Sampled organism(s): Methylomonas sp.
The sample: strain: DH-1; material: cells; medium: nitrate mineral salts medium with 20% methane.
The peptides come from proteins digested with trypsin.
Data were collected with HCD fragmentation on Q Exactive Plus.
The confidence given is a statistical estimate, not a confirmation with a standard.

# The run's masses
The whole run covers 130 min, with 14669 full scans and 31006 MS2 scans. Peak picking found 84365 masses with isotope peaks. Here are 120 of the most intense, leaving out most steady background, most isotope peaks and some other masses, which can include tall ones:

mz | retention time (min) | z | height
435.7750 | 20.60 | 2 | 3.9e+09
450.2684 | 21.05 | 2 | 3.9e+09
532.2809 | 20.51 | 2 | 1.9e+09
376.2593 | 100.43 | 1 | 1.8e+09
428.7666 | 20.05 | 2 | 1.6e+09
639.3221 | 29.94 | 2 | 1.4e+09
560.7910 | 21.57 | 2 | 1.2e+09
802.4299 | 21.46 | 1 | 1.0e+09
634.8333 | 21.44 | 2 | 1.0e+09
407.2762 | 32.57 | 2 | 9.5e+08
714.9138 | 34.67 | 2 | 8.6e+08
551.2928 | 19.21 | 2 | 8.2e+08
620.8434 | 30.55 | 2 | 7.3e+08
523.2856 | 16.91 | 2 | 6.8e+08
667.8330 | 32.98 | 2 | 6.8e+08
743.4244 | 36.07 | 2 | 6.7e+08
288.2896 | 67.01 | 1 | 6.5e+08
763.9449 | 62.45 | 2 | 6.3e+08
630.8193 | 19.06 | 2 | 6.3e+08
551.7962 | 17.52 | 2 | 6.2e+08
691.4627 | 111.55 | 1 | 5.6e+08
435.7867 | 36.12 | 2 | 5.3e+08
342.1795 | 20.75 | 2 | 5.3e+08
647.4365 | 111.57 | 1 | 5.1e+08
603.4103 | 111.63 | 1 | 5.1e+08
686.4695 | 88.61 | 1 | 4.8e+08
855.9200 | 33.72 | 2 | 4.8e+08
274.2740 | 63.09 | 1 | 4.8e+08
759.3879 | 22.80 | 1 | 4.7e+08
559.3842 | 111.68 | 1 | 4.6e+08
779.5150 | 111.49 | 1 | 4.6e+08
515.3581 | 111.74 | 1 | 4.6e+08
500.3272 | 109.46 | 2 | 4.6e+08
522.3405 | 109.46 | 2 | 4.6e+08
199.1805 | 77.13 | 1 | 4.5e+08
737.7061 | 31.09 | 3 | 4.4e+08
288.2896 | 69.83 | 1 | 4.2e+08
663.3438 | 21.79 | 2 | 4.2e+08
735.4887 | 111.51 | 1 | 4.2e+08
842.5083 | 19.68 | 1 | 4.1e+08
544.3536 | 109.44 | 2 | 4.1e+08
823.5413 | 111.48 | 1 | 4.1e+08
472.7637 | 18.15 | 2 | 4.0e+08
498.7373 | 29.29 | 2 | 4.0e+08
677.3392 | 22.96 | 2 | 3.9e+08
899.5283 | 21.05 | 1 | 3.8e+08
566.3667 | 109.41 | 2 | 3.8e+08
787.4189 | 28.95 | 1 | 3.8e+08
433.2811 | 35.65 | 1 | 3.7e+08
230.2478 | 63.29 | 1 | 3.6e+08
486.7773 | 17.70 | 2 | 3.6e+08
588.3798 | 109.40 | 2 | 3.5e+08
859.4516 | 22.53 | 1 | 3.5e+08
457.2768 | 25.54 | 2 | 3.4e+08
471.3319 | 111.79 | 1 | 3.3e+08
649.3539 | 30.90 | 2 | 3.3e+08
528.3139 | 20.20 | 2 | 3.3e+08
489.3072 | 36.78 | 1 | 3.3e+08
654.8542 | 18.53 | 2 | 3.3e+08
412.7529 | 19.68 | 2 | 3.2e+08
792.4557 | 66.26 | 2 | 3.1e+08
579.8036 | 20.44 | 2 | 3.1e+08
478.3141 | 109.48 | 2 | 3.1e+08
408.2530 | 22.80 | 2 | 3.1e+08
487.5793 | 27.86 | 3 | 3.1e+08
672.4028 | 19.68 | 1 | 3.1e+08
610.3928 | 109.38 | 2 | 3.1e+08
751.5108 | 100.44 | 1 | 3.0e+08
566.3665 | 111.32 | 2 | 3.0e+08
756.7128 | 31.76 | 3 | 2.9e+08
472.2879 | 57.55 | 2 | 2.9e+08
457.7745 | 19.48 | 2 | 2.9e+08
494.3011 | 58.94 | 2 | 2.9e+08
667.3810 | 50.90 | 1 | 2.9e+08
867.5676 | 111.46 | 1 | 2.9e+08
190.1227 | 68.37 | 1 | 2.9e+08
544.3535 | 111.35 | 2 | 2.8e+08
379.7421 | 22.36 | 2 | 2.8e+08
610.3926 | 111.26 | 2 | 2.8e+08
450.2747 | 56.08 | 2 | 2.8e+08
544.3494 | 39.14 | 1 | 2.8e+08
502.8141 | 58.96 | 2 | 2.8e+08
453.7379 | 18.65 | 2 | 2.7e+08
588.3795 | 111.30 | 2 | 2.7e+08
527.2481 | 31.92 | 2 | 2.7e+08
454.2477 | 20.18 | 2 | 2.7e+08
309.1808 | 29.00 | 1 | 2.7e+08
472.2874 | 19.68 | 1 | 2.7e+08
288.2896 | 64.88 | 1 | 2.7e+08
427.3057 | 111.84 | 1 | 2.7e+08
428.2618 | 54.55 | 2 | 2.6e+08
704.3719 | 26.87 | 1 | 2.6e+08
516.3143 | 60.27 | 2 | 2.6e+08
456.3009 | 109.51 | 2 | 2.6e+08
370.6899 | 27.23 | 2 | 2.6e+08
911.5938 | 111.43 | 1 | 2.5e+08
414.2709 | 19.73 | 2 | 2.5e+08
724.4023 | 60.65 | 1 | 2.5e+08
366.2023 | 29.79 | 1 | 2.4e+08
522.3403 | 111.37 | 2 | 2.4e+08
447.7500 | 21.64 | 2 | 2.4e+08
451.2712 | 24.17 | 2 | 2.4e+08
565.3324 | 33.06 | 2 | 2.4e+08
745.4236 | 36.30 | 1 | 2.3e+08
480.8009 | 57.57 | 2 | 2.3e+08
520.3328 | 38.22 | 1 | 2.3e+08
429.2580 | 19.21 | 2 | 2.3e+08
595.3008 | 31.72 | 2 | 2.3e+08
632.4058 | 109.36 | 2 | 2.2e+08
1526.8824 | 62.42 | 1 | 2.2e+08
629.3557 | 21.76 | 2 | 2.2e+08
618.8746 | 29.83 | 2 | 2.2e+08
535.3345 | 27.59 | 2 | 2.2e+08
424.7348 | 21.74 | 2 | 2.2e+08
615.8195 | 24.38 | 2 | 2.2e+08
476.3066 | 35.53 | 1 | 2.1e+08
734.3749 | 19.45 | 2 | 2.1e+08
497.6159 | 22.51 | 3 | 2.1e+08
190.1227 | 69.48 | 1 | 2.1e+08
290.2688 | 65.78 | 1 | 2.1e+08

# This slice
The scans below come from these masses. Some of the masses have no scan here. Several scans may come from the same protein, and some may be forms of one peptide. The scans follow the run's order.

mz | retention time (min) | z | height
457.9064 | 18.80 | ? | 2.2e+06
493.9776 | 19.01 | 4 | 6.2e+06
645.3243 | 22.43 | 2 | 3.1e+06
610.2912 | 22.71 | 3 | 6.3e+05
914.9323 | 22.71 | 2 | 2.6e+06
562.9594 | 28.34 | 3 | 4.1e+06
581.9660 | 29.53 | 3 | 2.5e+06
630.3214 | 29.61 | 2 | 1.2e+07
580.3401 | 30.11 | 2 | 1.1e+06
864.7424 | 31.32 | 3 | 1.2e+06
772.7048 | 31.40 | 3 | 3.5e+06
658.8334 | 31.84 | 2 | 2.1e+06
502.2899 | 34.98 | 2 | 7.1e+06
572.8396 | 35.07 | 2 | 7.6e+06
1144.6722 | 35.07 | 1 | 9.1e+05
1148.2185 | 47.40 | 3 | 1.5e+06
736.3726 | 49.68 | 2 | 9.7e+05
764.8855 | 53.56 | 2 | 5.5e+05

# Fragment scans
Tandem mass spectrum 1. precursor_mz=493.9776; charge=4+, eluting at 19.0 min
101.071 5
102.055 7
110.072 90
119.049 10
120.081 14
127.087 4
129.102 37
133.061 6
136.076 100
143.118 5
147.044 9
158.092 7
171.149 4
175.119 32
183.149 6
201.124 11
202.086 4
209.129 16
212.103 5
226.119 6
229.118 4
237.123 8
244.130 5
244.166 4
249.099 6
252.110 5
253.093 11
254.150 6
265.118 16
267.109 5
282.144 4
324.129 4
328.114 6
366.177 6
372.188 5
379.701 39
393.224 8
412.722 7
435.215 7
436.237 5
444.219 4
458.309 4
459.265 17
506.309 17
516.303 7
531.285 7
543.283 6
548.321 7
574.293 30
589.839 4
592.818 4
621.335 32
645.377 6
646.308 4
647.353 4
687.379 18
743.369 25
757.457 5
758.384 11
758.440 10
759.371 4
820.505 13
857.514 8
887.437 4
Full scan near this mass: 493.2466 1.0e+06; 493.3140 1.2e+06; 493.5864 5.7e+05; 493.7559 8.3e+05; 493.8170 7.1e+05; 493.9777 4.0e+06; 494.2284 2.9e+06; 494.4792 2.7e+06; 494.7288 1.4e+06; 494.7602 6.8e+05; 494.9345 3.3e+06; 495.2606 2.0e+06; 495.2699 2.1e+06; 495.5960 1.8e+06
Top candidate: YEGEHNTFGNHIDNAVR, probable
Source protein: PKHD-type hydroxylase (A1356_06715, A0A291IFH3, Methylomonas koyamae)
Ions assigned: {"136.076": "immonium Y", "110.072": "immonium H", "175.119": "y1", "574.293": "y5", "687.379": "y6", "459.265": "y4", "265.118": "a2", "120.081": "immonium F", "201.124": "internal-ID-CO", "102.055": "immonium E", "158.092": "y1-NH3", "412.722": "y7²⁺", "366.177": "internal-HID", "249.099": "internal-EH-H2O", "252.110": "internal-HN", "267.109": "internal-EH", "229.118": "internal-ID", "324.129": "internal-GEH"}

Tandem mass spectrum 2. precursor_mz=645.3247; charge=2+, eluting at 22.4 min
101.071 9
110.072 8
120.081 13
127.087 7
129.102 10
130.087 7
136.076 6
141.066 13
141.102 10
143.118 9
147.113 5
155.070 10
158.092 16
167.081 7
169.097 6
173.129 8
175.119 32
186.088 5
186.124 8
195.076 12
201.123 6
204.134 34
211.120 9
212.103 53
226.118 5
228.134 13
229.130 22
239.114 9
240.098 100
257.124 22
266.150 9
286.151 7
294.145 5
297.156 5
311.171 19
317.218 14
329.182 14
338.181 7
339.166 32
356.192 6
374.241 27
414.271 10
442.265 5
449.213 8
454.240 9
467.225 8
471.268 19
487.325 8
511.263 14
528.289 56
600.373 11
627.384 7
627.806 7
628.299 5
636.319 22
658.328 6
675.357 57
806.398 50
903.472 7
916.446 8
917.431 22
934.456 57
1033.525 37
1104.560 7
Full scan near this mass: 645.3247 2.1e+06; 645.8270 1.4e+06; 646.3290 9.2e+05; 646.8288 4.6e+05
Top candidate: QGLGYRYNYR, uncertain
Source protein: Glycosyl transferase (A1332_15970, A0A177MDF2, Methylomonas methanica), if the peptide is right
Ions assigned: {"934.456": "y6", "675.357": "b6", "175.119": "y1", "339.166": "b4-NH3", "636.319": "precursor-H2O²⁺", "917.431": "y6-NH3", "158.092": "a2", "329.182": "b6-H2O²⁺", "228.134": "internal-GLG", "101.071": "a1", "1104.560": "y8", "338.181": "y2", "658.328": "b6-NH3", "356.192": "b4", "136.076": "immonium Y", "186.088": "b2"}

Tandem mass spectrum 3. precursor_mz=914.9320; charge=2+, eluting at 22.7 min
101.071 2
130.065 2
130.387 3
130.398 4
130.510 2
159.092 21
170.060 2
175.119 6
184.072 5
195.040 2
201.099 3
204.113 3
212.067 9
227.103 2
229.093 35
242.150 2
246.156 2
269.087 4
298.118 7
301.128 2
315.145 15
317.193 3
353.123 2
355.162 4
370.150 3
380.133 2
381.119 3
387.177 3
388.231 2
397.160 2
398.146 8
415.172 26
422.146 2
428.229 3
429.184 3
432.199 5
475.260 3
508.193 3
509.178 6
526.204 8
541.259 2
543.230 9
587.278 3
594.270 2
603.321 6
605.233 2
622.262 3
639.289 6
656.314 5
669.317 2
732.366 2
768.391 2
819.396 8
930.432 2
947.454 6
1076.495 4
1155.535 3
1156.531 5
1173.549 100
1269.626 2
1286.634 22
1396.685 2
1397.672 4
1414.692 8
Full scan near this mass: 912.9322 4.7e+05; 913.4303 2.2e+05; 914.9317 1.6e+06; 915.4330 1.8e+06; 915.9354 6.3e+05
Top candidate: NNWQLPEQSEQSAAAR, secure
Source protein: PKHD-type hydroxylase (A1356_06715, A0A291IFH3, Methylomonas koyamae)
Ions assigned: {"1173.549": "y11", "229.093": "b2", "415.172": "b3", "1286.634": "y12", "159.092": "immonium W", "315.145": "internal-WQ", "212.067": "b2-NH3", "543.230": "b4", "398.146": "b3-NH3", "526.204": "b4-NH3", "1414.692": "y13", "819.396": "y8", "639.289": "b5-NH3", "603.321": "y6", "947.454": "y9", "175.119": "y1", "656.314": "b5", "1156.531": "y11-NH3", "1397.672": "y13-NH3", "355.162": "internal-PEQ", "1076.495": "y10", "475.260": "y5", "1155.535": "y11-H2O", "387.177": "a3", "587.278": "y11²⁺", "428.229": "internal-WQL", "317.193": "y3", "201.099": "a2", "246.156": "y2", "388.231": "y4", "732.366": "y7", "101.071": "immonium Q", "301.128": "internal-NW", "242.150": "internal-QL", "397.160": "b3-H2O", "930.432": "y9-NH3", "227.103": "internal-PE", "1396.685": "y13-H2O"}

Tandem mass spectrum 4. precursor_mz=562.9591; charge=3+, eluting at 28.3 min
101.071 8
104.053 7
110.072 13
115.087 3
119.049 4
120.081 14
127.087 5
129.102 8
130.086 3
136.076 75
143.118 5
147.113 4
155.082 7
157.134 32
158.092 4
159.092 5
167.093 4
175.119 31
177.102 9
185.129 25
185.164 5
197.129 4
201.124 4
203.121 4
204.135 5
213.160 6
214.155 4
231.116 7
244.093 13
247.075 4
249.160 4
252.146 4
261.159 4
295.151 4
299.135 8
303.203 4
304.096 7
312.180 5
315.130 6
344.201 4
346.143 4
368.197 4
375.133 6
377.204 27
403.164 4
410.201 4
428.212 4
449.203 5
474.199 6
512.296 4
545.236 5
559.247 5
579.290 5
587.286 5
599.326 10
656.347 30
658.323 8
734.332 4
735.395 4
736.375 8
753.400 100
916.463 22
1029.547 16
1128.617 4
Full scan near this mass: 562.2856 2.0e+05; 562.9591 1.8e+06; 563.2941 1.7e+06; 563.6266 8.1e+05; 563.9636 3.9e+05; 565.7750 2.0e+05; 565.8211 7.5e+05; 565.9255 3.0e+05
Top candidate: LAAGDMVLYPGSSLHR, secure
Source protein: PKHD-type hydroxylase (A1356_06715, A0A291IFH3, Methylomonas koyamae)
Ions assigned: {"753.400": "y7", "136.076": "immonium Y", "157.134": "a2", "175.119": "y1", "656.347": "y6", "377.204": "y7²⁺", "185.129": "b2", "916.463": "y8", "1029.547": "y9", "110.072": "immonium H", "244.093": "internal-AGD", "599.326": "y5", "658.323": "b7", "736.375": "y7-NH3", "104.053": "immonium M", "304.096": "internal-GDM", "231.116": "internal-MV", "155.082": "internal-PG", "315.130": "internal-AAGD", "213.160": "internal-VL", "375.133": "internal-AGDM", "579.290": "internal-PGSSLH", "185.164": "internal-VL-CO", "312.180": "y2", "127.087": "internal-PG-CO", "735.395": "y7-H2O", "344.201": "internal-MVL", "201.124": "internal-SL", "512.296": "y4", "428.212": "b5", "203.121": "internal-MV-CO", "346.143": "internal-DMV", "403.164": "internal-GDMV", "158.092": "y1-NH3", "410.201": "b5-H2O", "295.151": "y2-NH3", "247.075": "internal-DM", "368.197": "y7-H2O²⁺", "1128.617": "y10"}

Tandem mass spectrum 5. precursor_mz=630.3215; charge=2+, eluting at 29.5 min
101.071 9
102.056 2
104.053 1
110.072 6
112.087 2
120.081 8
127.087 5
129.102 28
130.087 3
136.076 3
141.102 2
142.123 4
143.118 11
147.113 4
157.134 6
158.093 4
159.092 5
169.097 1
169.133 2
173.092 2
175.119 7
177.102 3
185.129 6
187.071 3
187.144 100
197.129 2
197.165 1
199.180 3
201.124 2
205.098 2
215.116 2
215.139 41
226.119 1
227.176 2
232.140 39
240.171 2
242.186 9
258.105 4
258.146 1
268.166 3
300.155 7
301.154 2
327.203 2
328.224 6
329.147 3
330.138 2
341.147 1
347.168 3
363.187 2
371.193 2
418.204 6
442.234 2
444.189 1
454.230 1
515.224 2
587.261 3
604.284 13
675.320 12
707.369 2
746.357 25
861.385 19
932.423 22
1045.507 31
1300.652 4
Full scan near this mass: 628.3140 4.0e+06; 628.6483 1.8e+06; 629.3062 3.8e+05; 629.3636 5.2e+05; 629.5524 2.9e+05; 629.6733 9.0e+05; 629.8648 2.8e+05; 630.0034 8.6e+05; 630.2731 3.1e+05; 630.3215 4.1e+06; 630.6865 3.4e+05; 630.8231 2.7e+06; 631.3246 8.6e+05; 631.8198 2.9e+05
Top candidate: TILADAAWADGR, secure
Source protein: PKHD-type hydroxylase (A1356_06715, A0A291IFH3, Methylomonas koyamae)
Ions assigned: {"187.144": "a2", "215.139": "b2", "232.140": "y2", "1045.507": "y10", "746.357": "y7", "932.423": "y9", "861.385": "y8", "604.284": "y5", "675.320": "y6", "175.119": "y1", "300.155": "internal-LAD", "418.204": "y4", "157.134": "internal-LA-CO", "328.224": "b3", "185.129": "internal-LA", "159.092": "immonium W", "158.093": "y1-NH3", "347.168": "y3", "329.147": "internal-ADAA", "187.071": "internal-AD", "587.261": "y5-NH3", "199.180": "internal-IL-CO", "371.193": "internal-LADA", "215.116": "y2-NH3", "227.176": "internal-IL", "112.087": "immonium R-NH3", "197.129": "b2-H2O", "330.138": "y3-NH3", "444.189": "internal-DAAW"}

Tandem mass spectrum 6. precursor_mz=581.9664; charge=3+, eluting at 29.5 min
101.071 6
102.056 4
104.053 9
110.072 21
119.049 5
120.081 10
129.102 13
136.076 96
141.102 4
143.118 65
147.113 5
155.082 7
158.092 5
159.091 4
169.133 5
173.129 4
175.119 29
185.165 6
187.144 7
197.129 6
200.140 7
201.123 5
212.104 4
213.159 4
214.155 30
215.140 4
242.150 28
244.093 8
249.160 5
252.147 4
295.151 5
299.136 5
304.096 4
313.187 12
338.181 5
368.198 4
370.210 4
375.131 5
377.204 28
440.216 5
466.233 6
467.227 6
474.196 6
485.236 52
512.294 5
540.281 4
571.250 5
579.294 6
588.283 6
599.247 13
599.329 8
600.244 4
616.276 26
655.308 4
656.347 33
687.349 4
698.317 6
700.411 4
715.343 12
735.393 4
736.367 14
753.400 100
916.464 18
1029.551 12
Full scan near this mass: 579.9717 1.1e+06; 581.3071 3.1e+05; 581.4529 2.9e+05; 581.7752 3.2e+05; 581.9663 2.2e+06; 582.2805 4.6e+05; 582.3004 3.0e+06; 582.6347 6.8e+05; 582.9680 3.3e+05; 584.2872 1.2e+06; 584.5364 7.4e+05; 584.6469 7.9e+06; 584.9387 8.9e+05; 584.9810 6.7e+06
Relative to scan 4, this peptide measures about 57.02 Da heavier. Shared peaks include that scan's y1, y4, y5, y6, y7, y7²⁺, y8 and y9. Moved by the same mass: scan 4's b2 to 242.150, b5 to 485.236, b7 to 715.343.
Top candidate: [Carbamidomethyl]-LAAGDMVLYPGSSLHR, favoured
Source protein: PKHD-type hydroxylase (A1356_06715, A0A291IFH3, Methylomonas koyamae), if the peptide is right
Ions assigned: {"753.400": "y7", "136.076": "immonium Y", "143.118": "a1", "485.236": "b5", "656.347": "y6", "214.155": "a2", "175.119": "y1", "377.204": "y7²⁺", "242.150": "b2", "616.276": "b6", "110.072": "immonium H", "916.464": "y8", "736.367": "y7-NH3", "1029.551": "y9", "313.187": "b3", "715.343": "b7", "104.053": "immonium M", "599.329": "y5", "244.093": "internal-AGD", "155.082": "internal-PG", "467.227": "b5-H2O", "588.283": "a6", "185.165": "internal-VL-CO", "295.151": "y2-NH3", "201.123": "internal-SL", "375.131": "internal-AGDM", "158.092": "y1-NH3", "338.181": "internal-SLH", "512.294": "y4", "173.129": "internal-SL-CO", "304.096": "internal-GDM", "370.210": "b4", "368.198": "y7-H2O²⁺", "687.349": "a7", "735.393": "y7-H2O", "213.159": "internal-VL"}

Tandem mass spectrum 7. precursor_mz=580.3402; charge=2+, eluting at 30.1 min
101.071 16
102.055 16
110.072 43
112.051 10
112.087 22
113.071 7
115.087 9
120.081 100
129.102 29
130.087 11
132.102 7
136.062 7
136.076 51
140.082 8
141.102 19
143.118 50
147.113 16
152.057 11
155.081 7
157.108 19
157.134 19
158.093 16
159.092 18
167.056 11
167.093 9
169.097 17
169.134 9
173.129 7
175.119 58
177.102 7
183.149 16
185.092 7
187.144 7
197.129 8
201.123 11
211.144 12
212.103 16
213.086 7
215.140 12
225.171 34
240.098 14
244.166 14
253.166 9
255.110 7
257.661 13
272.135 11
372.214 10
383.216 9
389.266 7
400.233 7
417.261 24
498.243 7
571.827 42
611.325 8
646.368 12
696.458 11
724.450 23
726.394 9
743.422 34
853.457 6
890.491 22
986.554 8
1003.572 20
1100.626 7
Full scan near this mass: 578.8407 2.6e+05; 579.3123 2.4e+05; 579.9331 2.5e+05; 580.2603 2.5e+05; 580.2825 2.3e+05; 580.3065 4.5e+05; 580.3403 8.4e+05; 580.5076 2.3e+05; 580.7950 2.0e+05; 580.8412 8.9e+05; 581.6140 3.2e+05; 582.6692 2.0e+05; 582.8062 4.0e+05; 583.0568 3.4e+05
Top candidate: RIFPPLFNR, secure
Source protein: PKHD-type hydroxylase (A1356_06715, A0A291IFH3, Methylomonas koyamae)
Ions assigned: {"120.081": "immonium F", "175.119": "y1", "571.827": "precursor-NH3²⁺", "743.422": "y6", "417.261": "b3", "724.450": "b6", "890.491": "y7", "112.087": "immonium R-NH3", "1003.572": "y8", "157.108": "y1-H2O", "158.093": "y1-NH3", "257.661": "b4²⁺", "646.368": "y5", "696.458": "a6", "272.135": "y2-NH3", "372.214": "y6²⁺", "726.394": "y6-NH3", "253.166": "b2-NH3", "986.554": "y8-NH3", "389.266": "a3", "400.233": "b3-NH3"}

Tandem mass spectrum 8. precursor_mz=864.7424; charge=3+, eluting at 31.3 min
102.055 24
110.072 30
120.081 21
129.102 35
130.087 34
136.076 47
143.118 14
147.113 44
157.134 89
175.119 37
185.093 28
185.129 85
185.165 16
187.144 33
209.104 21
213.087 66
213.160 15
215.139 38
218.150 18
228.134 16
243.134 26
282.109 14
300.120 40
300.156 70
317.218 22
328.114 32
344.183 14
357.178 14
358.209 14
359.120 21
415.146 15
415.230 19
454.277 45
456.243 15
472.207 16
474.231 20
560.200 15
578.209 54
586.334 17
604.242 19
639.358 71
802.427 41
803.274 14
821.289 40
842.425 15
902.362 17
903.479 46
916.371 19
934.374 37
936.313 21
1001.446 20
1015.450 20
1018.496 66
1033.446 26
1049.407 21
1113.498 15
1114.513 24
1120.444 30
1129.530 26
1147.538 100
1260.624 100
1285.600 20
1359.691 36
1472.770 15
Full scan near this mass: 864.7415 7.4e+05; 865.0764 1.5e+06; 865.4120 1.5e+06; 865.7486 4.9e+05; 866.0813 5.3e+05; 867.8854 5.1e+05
Top candidate: LADPDSYDGGELVIEDTYGQHAVK, secure
Source protein: PKHD-type hydroxylase (A1356_06715, A0A291IFH3, Methylomonas koyamae)
Ions assigned: {"1260.624": "y11", "1147.538": "y10", "157.134": "a2", "185.129": "b2", "639.358": "y6", "300.156": "b3", "1018.496": "y9", "213.087": "internal-DP", "578.209": "internal-PDSYD", "136.076": "immonium Y", "454.277": "y4", "147.113": "y1", "802.427": "y7", "300.120": "internal-PDS", "215.139": "internal-EL-CO", "934.374": "b9", "1359.691": "y12", "129.102": "y1-H2O", "130.087": "y1-NH3", "328.114": "internal-DPD", "1120.444": "b11", "110.072": "immonium H", "185.093": "internal-DP-CO", "1129.530": "y10-H2O", "243.134": "internal-EL", "102.055": "immonium E", "317.218": "y3", "209.104": "internal-HA", "359.120": "internal-DGGE", "916.371": "b9-H2O", "185.165": "internal-LV-CO", "415.146": "internal-DPDS", "213.160": "internal-LV", "1472.770": "y13", "357.178": "internal-GGEL", "282.109": "internal-PDS-H2O"}

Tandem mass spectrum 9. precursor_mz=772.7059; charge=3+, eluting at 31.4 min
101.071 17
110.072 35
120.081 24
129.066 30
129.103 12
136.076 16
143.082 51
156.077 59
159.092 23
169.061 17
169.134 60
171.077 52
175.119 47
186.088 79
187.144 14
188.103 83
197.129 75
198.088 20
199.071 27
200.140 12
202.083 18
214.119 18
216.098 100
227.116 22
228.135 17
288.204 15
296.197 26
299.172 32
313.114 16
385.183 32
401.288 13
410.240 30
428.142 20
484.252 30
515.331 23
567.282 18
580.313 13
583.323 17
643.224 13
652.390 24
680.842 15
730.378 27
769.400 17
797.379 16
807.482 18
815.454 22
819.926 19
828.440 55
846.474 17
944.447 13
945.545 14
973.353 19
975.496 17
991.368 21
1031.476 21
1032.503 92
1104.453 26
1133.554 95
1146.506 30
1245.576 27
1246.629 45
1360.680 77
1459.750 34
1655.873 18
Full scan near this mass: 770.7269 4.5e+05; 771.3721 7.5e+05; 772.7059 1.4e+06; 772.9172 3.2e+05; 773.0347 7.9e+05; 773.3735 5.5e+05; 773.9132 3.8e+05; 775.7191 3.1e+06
Top candidate: NTGGDSEPVVNLTGC[Carbamidomethyl]YHNLLR, secure
Source protein: PKHD-type hydroxylase (A1356_06715, A0A291IFH3, Methylomonas koyamae)
Ions assigned: {"216.098": "b2", "1133.554": "y9", "1032.503": "y8", "188.103": "a2", "1360.680": "y11", "197.129": "internal-PV", "169.134": "internal-PV-CO", "828.440": "y14²⁺", "175.119": "y1", "1246.629": "y10", "110.072": "immonium H", "1459.750": "y12", "410.240": "internal-PVVN", "199.071": "b2-NH3", "730.378": "y12²⁺", "296.197": "internal-PVV", "652.390": "y5", "515.331": "y4", "815.454": "y6", "428.142": "b5-NH3", "198.088": "b2-H2O", "819.926": "y14-NH3²⁺", "1655.873": "y14", "567.282": "y9²⁺", "214.119": "internal-VN", "228.135": "internal-NL", "136.076": "immonium Y", "313.114": "b4-NH3", "680.842": "y11²⁺", "288.204": "y2", "401.288": "y3", "200.140": "internal-NL-CO"}

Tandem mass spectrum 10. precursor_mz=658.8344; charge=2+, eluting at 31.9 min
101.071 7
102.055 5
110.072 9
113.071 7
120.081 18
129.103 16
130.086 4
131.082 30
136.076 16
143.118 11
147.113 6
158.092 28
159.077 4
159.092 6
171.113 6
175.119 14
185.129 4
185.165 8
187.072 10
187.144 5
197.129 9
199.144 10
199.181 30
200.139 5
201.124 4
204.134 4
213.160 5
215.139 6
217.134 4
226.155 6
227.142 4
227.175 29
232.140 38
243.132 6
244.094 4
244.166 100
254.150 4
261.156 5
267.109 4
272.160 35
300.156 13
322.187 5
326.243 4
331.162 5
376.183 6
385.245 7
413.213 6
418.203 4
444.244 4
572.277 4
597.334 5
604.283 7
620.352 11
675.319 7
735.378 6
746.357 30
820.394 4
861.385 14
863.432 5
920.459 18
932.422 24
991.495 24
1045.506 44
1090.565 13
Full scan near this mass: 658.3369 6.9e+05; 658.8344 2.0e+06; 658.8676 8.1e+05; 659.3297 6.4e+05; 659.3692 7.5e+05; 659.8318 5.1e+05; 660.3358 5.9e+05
Against scan 5, the neutral mass is about 57.03 Da heavier. Shared peaks include that scan's y2, y4, y5, y6, y7, y8, y9 and y10. Shifted by that mass: that scan's b2 to 272.160, b3 to 385.245.
Top candidate: [Carbamidomethyl]-TILADAAWADGR, favoured
Source protein: PKHD-type hydroxylase (A1356_06715, A0A291IFH3, Methylomonas koyamae), if the peptide is right
Ions assigned: {"244.166": "a2", "1045.506": "y10", "232.140": "y2", "272.160": "b2", "199.181": "internal-IL-CO", "746.357": "y7", "131.082": "a1", "227.175": "internal-IL", "158.092": "y1-NH3", "932.422": "y9", "861.385": "y8", "175.119": "y1", "300.156": "internal-LAD", "187.072": "internal-AD", "385.245": "b3", "604.283": "y5", "675.319": "y6", "159.092": "immonium W", "254.150": "b2-H2O", "185.129": "internal-LA", "244.094": "internal-ADG", "159.077": "b1", "418.203": "y4"}

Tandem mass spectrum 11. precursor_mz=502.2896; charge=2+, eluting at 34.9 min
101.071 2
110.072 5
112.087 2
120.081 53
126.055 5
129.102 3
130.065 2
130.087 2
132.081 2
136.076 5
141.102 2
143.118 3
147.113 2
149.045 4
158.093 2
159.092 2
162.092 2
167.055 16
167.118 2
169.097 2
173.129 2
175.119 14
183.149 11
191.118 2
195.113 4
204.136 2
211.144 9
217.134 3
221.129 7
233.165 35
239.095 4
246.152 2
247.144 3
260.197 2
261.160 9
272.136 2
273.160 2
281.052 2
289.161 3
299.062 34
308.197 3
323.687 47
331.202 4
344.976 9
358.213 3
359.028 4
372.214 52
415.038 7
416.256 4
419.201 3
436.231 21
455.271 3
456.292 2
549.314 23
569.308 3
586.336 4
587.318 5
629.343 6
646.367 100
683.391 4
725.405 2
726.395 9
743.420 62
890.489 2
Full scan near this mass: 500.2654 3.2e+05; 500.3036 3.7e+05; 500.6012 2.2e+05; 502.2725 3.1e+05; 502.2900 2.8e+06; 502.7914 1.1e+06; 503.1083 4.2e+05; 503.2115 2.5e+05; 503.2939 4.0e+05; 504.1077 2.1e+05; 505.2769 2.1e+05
Relative to scan 7, this peptide measures about 156.10 Da lighter. Recurring here: that scan's y1, y5, y6, y6²⁺ and y7. Moved by the same mass: scan 7's b3 to 261.160 (b2 here).
Top candidate: IFPPLFNR, secure
Source protein: PKHD-type hydroxylase (A1356_06715, A0A291IFH3, Methylomonas koyamae)
Ions assigned: {"646.367": "y5", "743.420": "y6", "120.081": "immonium F", "372.214": "y6²⁺", "323.687": "y5²⁺", "233.165": "a2", "549.314": "y4", "436.231": "y3", "175.119": "y1", "183.149": "internal-PL-CO", "261.160": "b2", "726.395": "y6-NH3", "211.144": "internal-PL", "629.343": "y5-NH3", "195.113": "internal-PP", "358.213": "b3", "308.197": "internal-PPL", "419.201": "y3-NH3", "289.161": "y2", "569.308": "internal-PPLFN", "112.087": "immonium R-NH3", "272.136": "y2-NH3", "890.489": "y7", "167.118": "internal-PP-CO", "158.093": "y1-NH3"}

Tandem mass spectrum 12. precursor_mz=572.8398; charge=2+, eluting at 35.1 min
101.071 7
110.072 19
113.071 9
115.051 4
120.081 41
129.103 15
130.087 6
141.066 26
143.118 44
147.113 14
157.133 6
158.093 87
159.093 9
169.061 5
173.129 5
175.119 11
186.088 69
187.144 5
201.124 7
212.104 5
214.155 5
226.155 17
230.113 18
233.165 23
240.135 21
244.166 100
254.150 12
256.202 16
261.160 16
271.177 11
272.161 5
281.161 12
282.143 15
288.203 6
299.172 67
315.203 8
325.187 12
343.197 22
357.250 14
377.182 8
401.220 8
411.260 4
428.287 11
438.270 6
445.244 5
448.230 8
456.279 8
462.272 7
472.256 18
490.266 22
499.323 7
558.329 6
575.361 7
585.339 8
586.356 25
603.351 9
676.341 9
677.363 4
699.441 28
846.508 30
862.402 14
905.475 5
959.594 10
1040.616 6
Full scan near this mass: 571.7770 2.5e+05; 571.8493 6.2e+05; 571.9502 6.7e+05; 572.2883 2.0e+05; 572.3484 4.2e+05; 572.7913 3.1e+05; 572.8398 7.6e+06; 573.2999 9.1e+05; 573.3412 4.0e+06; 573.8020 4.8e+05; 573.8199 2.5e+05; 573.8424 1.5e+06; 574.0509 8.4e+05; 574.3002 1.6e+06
Top candidate: NALFLSAALPK, secure
Source protein: PKHD-type hydroxylase (A1356_06715, A0A291IFH3, Methylomonas koyamae)
Ions assigned: {"244.166": "y2", "158.093": "a2", "186.088": "b2", "299.172": "b3", "120.081": "immonium F", "846.508": "y8", "699.441": "y7", "586.356": "y6", "233.165": "internal-LF-CO", "343.197": "internal-LSAA", "230.113": "internal-SAA", "226.155": "y2-H2O", "261.160": "internal-LF", "129.103": "y1-H2O", "282.143": "b3-NH3", "357.250": "y3", "147.113": "y1", "281.161": "b3-H2O", "254.150": "internal-LSA-H2O", "428.287": "y4", "271.177": "a3", "959.594": "y9", "499.323": "y5", "201.124": "internal-LS", "130.087": "y1-NH3", "173.129": "internal-LS-CO", "169.061": "b2-NH3", "212.104": "internal-SAA-H2O", "272.161": "internal-LSA", "411.260": "y4-NH3"}

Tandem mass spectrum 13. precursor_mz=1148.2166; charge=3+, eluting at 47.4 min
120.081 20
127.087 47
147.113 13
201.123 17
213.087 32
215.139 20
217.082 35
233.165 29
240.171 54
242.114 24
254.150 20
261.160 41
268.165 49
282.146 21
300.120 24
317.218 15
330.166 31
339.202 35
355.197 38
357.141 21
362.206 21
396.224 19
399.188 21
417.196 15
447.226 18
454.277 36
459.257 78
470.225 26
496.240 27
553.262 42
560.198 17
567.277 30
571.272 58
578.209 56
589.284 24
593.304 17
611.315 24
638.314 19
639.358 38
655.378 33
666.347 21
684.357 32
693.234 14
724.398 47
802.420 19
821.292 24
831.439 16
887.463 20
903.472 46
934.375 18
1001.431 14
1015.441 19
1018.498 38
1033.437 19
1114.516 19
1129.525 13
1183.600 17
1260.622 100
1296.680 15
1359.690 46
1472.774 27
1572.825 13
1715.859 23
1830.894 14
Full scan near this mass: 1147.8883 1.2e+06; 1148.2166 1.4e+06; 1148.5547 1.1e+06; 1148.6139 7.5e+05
Top candidate: TDLSATIFLADPDSYDGGELVIEDTYGQHAVK isolated at M+2, secure
Source protein: PKHD-type hydroxylase (A1356_06715, A0A291IFH3, Methylomonas koyamae)
Ions assigned: {"1260.622": "y11", "571.272": "b6-H2O", "578.209": "internal-PDSYD", "903.472": "y8", "1359.690": "y12", "1018.498": "y9", "639.358": "y6", "454.277": "y4", "217.082": "b2", "684.357": "b7-H2O", "330.166": "b3", "1472.774": "y13", "470.225": "b5-H2O", "589.284": "b6", "300.120": "internal-PDS", "1715.859": "y16", "399.188": "b4-H2O", "362.206": "internal-TIF", "120.081": "immonium F", "802.420": "y7", "447.226": "internal-FLAD", "317.218": "y3", "417.196": "b4", "1830.894": "y17", "1129.525": "y10-H2O", "147.113": "y1"}

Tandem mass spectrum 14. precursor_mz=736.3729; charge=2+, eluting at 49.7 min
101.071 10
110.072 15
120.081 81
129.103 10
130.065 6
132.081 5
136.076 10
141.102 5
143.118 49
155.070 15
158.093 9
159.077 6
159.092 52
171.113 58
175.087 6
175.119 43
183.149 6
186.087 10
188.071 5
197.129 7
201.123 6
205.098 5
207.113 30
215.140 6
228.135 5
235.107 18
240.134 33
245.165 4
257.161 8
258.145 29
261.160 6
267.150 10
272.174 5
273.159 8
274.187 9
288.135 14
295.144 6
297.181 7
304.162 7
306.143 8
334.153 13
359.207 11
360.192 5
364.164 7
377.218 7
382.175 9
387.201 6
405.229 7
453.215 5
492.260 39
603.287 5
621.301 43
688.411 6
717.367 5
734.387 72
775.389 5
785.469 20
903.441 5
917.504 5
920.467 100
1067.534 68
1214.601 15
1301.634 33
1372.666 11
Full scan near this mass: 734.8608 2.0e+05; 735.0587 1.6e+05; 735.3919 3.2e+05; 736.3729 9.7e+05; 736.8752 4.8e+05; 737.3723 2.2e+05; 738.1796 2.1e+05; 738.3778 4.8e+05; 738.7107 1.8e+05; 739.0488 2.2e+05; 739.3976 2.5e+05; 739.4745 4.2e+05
Top candidate: VASFFWLESMVR, secure
Source protein: PKHD-type hydroxylase (A1356_06715, A0A291IFH3, Methylomonas koyamae)
Ions assigned: {"920.467": "y7", "120.081": "immonium F", "734.387": "y6", "171.113": "b2", "159.092": "immonium W", "143.118": "a2", "621.301": "y5", "175.119": "y1", "492.260": "y4", "1301.634": "y10", "240.134": "b3-H2O", "207.113": "internal-SF-CO", "258.145": "b3", "235.107": "internal-SF", "1214.601": "y9", "288.135": "internal-ASF-H2O", "334.153": "internal-FW", "1372.666": "y11", "267.150": "internal-FF-CO", "382.175": "internal-SFF", "158.093": "y1-NH3", "274.187": "y2", "257.161": "y2-NH3", "306.143": "internal-ASF", "405.229": "y3", "364.164": "internal-SFF-H2O", "387.201": "b4-H2O", "159.077": "internal-AS", "295.144": "internal-FF", "603.287": "y5-H2O", "903.441": "y7-NH3", "453.215": "internal-ASFF", "717.367": "y6-NH3"}

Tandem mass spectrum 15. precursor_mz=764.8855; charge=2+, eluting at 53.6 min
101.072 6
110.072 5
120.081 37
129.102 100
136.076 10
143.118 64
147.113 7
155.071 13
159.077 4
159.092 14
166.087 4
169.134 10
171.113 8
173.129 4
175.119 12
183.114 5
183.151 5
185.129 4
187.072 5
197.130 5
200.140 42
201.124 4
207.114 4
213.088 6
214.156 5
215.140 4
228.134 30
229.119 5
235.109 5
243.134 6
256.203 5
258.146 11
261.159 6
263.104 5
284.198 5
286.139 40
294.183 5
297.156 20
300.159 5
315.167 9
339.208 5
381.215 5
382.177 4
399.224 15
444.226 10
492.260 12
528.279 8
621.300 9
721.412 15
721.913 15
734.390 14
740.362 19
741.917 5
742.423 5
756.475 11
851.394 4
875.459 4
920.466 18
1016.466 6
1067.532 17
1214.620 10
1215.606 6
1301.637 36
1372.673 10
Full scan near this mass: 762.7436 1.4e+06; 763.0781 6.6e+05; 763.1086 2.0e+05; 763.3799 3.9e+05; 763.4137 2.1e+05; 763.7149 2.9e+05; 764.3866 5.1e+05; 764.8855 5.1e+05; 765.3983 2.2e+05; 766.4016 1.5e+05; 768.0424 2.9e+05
Against scan 14, the neutral mass is about 57.03 Da heavier. The peaks in common include scan 14's y1, y4, y5, y6, y7, y10 and y11. Shifted by that mass: that scan's b2 to 228.134, b3 to 315.167.
Top candidate: [Carbamidomethyl]-VASFFWLESMVR, favoured
Source protein: PKHD-type hydroxylase (A1356_06715, A0A291IFH3, Methylomonas koyamae), if the peptide is right
Ions assigned: {"129.102": "a1", "200.140": "a2", "120.081": "immonium F", "1301.637": "y10", "228.134": "b2", "297.156": "b3-H2O", "920.466": "y7", "1067.532": "y8", "734.390": "y6", "159.092": "immonium W", "175.119": "y1", "492.260": "y4", "444.226": "b4-H2O", "1372.673": "y11", "315.167": "b3", "621.300": "y5", "243.134": "internal-LE", "235.109": "internal-SF", "159.077": "internal-AS", "207.114": "internal-SF-CO", "382.177": "internal-SFF", "215.140": "internal-LE-CO"}

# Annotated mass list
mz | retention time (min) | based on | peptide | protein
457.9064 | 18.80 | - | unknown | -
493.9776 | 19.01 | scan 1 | YEGEHNTFGNHIDNAVR | PKHD-type hydroxylase (A0A291IFH3)
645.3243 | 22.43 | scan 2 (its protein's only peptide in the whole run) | QGLGYRYNYR (only a guess) | Glycosyl transferase (A0A177MDF2), if the peptide is right (rests on one peptide)
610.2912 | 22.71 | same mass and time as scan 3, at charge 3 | NNWQLPEQSEQSAAAR | PKHD-type hydroxylase (A0A291IFH3)
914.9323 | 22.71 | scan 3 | NNWQLPEQSEQSAAAR | PKHD-type hydroxylase (A0A291IFH3)
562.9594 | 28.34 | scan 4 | LAAGDMVLYPGSSLHR | PKHD-type hydroxylase (A0A291IFH3)
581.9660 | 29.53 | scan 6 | [Carbamidomethyl]-LAAGDMVLYPGSSLHR (uncertain) | PKHD-type hydroxylase (A0A291IFH3), if the peptide is right
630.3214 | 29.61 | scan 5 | TILADAAWADGR | PKHD-type hydroxylase (A0A291IFH3)
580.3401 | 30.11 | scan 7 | RIFPPLFNR | PKHD-type hydroxylase (A0A291IFH3)
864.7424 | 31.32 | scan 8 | LADPDSYDGGELVIEDTYGQHAVK | PKHD-type hydroxylase (A0A291IFH3)
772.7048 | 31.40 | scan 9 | NTGGDSEPVVNLTGC[Carbamidomethyl]YHNLLR | PKHD-type hydroxylase (A0A291IFH3)
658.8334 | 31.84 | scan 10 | [Carbamidomethyl]-TILADAAWADGR (uncertain) | PKHD-type hydroxylase (A0A291IFH3), if the peptide is right
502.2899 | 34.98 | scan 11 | IFPPLFNR | PKHD-type hydroxylase (A0A291IFH3)
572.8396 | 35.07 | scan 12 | NALFLSAALPK | PKHD-type hydroxylase (A0A291IFH3)
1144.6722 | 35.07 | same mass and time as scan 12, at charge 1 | NALFLSAALPK | PKHD-type hydroxylase (A0A291IFH3)
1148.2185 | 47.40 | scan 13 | TDLSATIFLADPDSYDGGELVIEDTYGQHAVK isolated at M+2 | PKHD-type hydroxylase (A0A291IFH3)
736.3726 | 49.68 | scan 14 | VASFFWLESMVR | PKHD-type hydroxylase (A0A291IFH3)
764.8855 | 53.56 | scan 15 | [Carbamidomethyl]-VASFFWLESMVR (uncertain) | PKHD-type hydroxylase (A0A291IFH3), if the peptide is right

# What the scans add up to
- Scans 1, 3, 4, 5, 7, 8, 9, 11, 12, 13 and 14: 11 peptides of PKHD-type hydroxylase (A1356_06715, A0A291IFH3, Methylomonas koyamae). These scans cover residues 19-30, 42-57, 67-103, 114-161, 171-182 and 202-222 of its 227 residues. Scans 6, 10 and 15 may belong here too.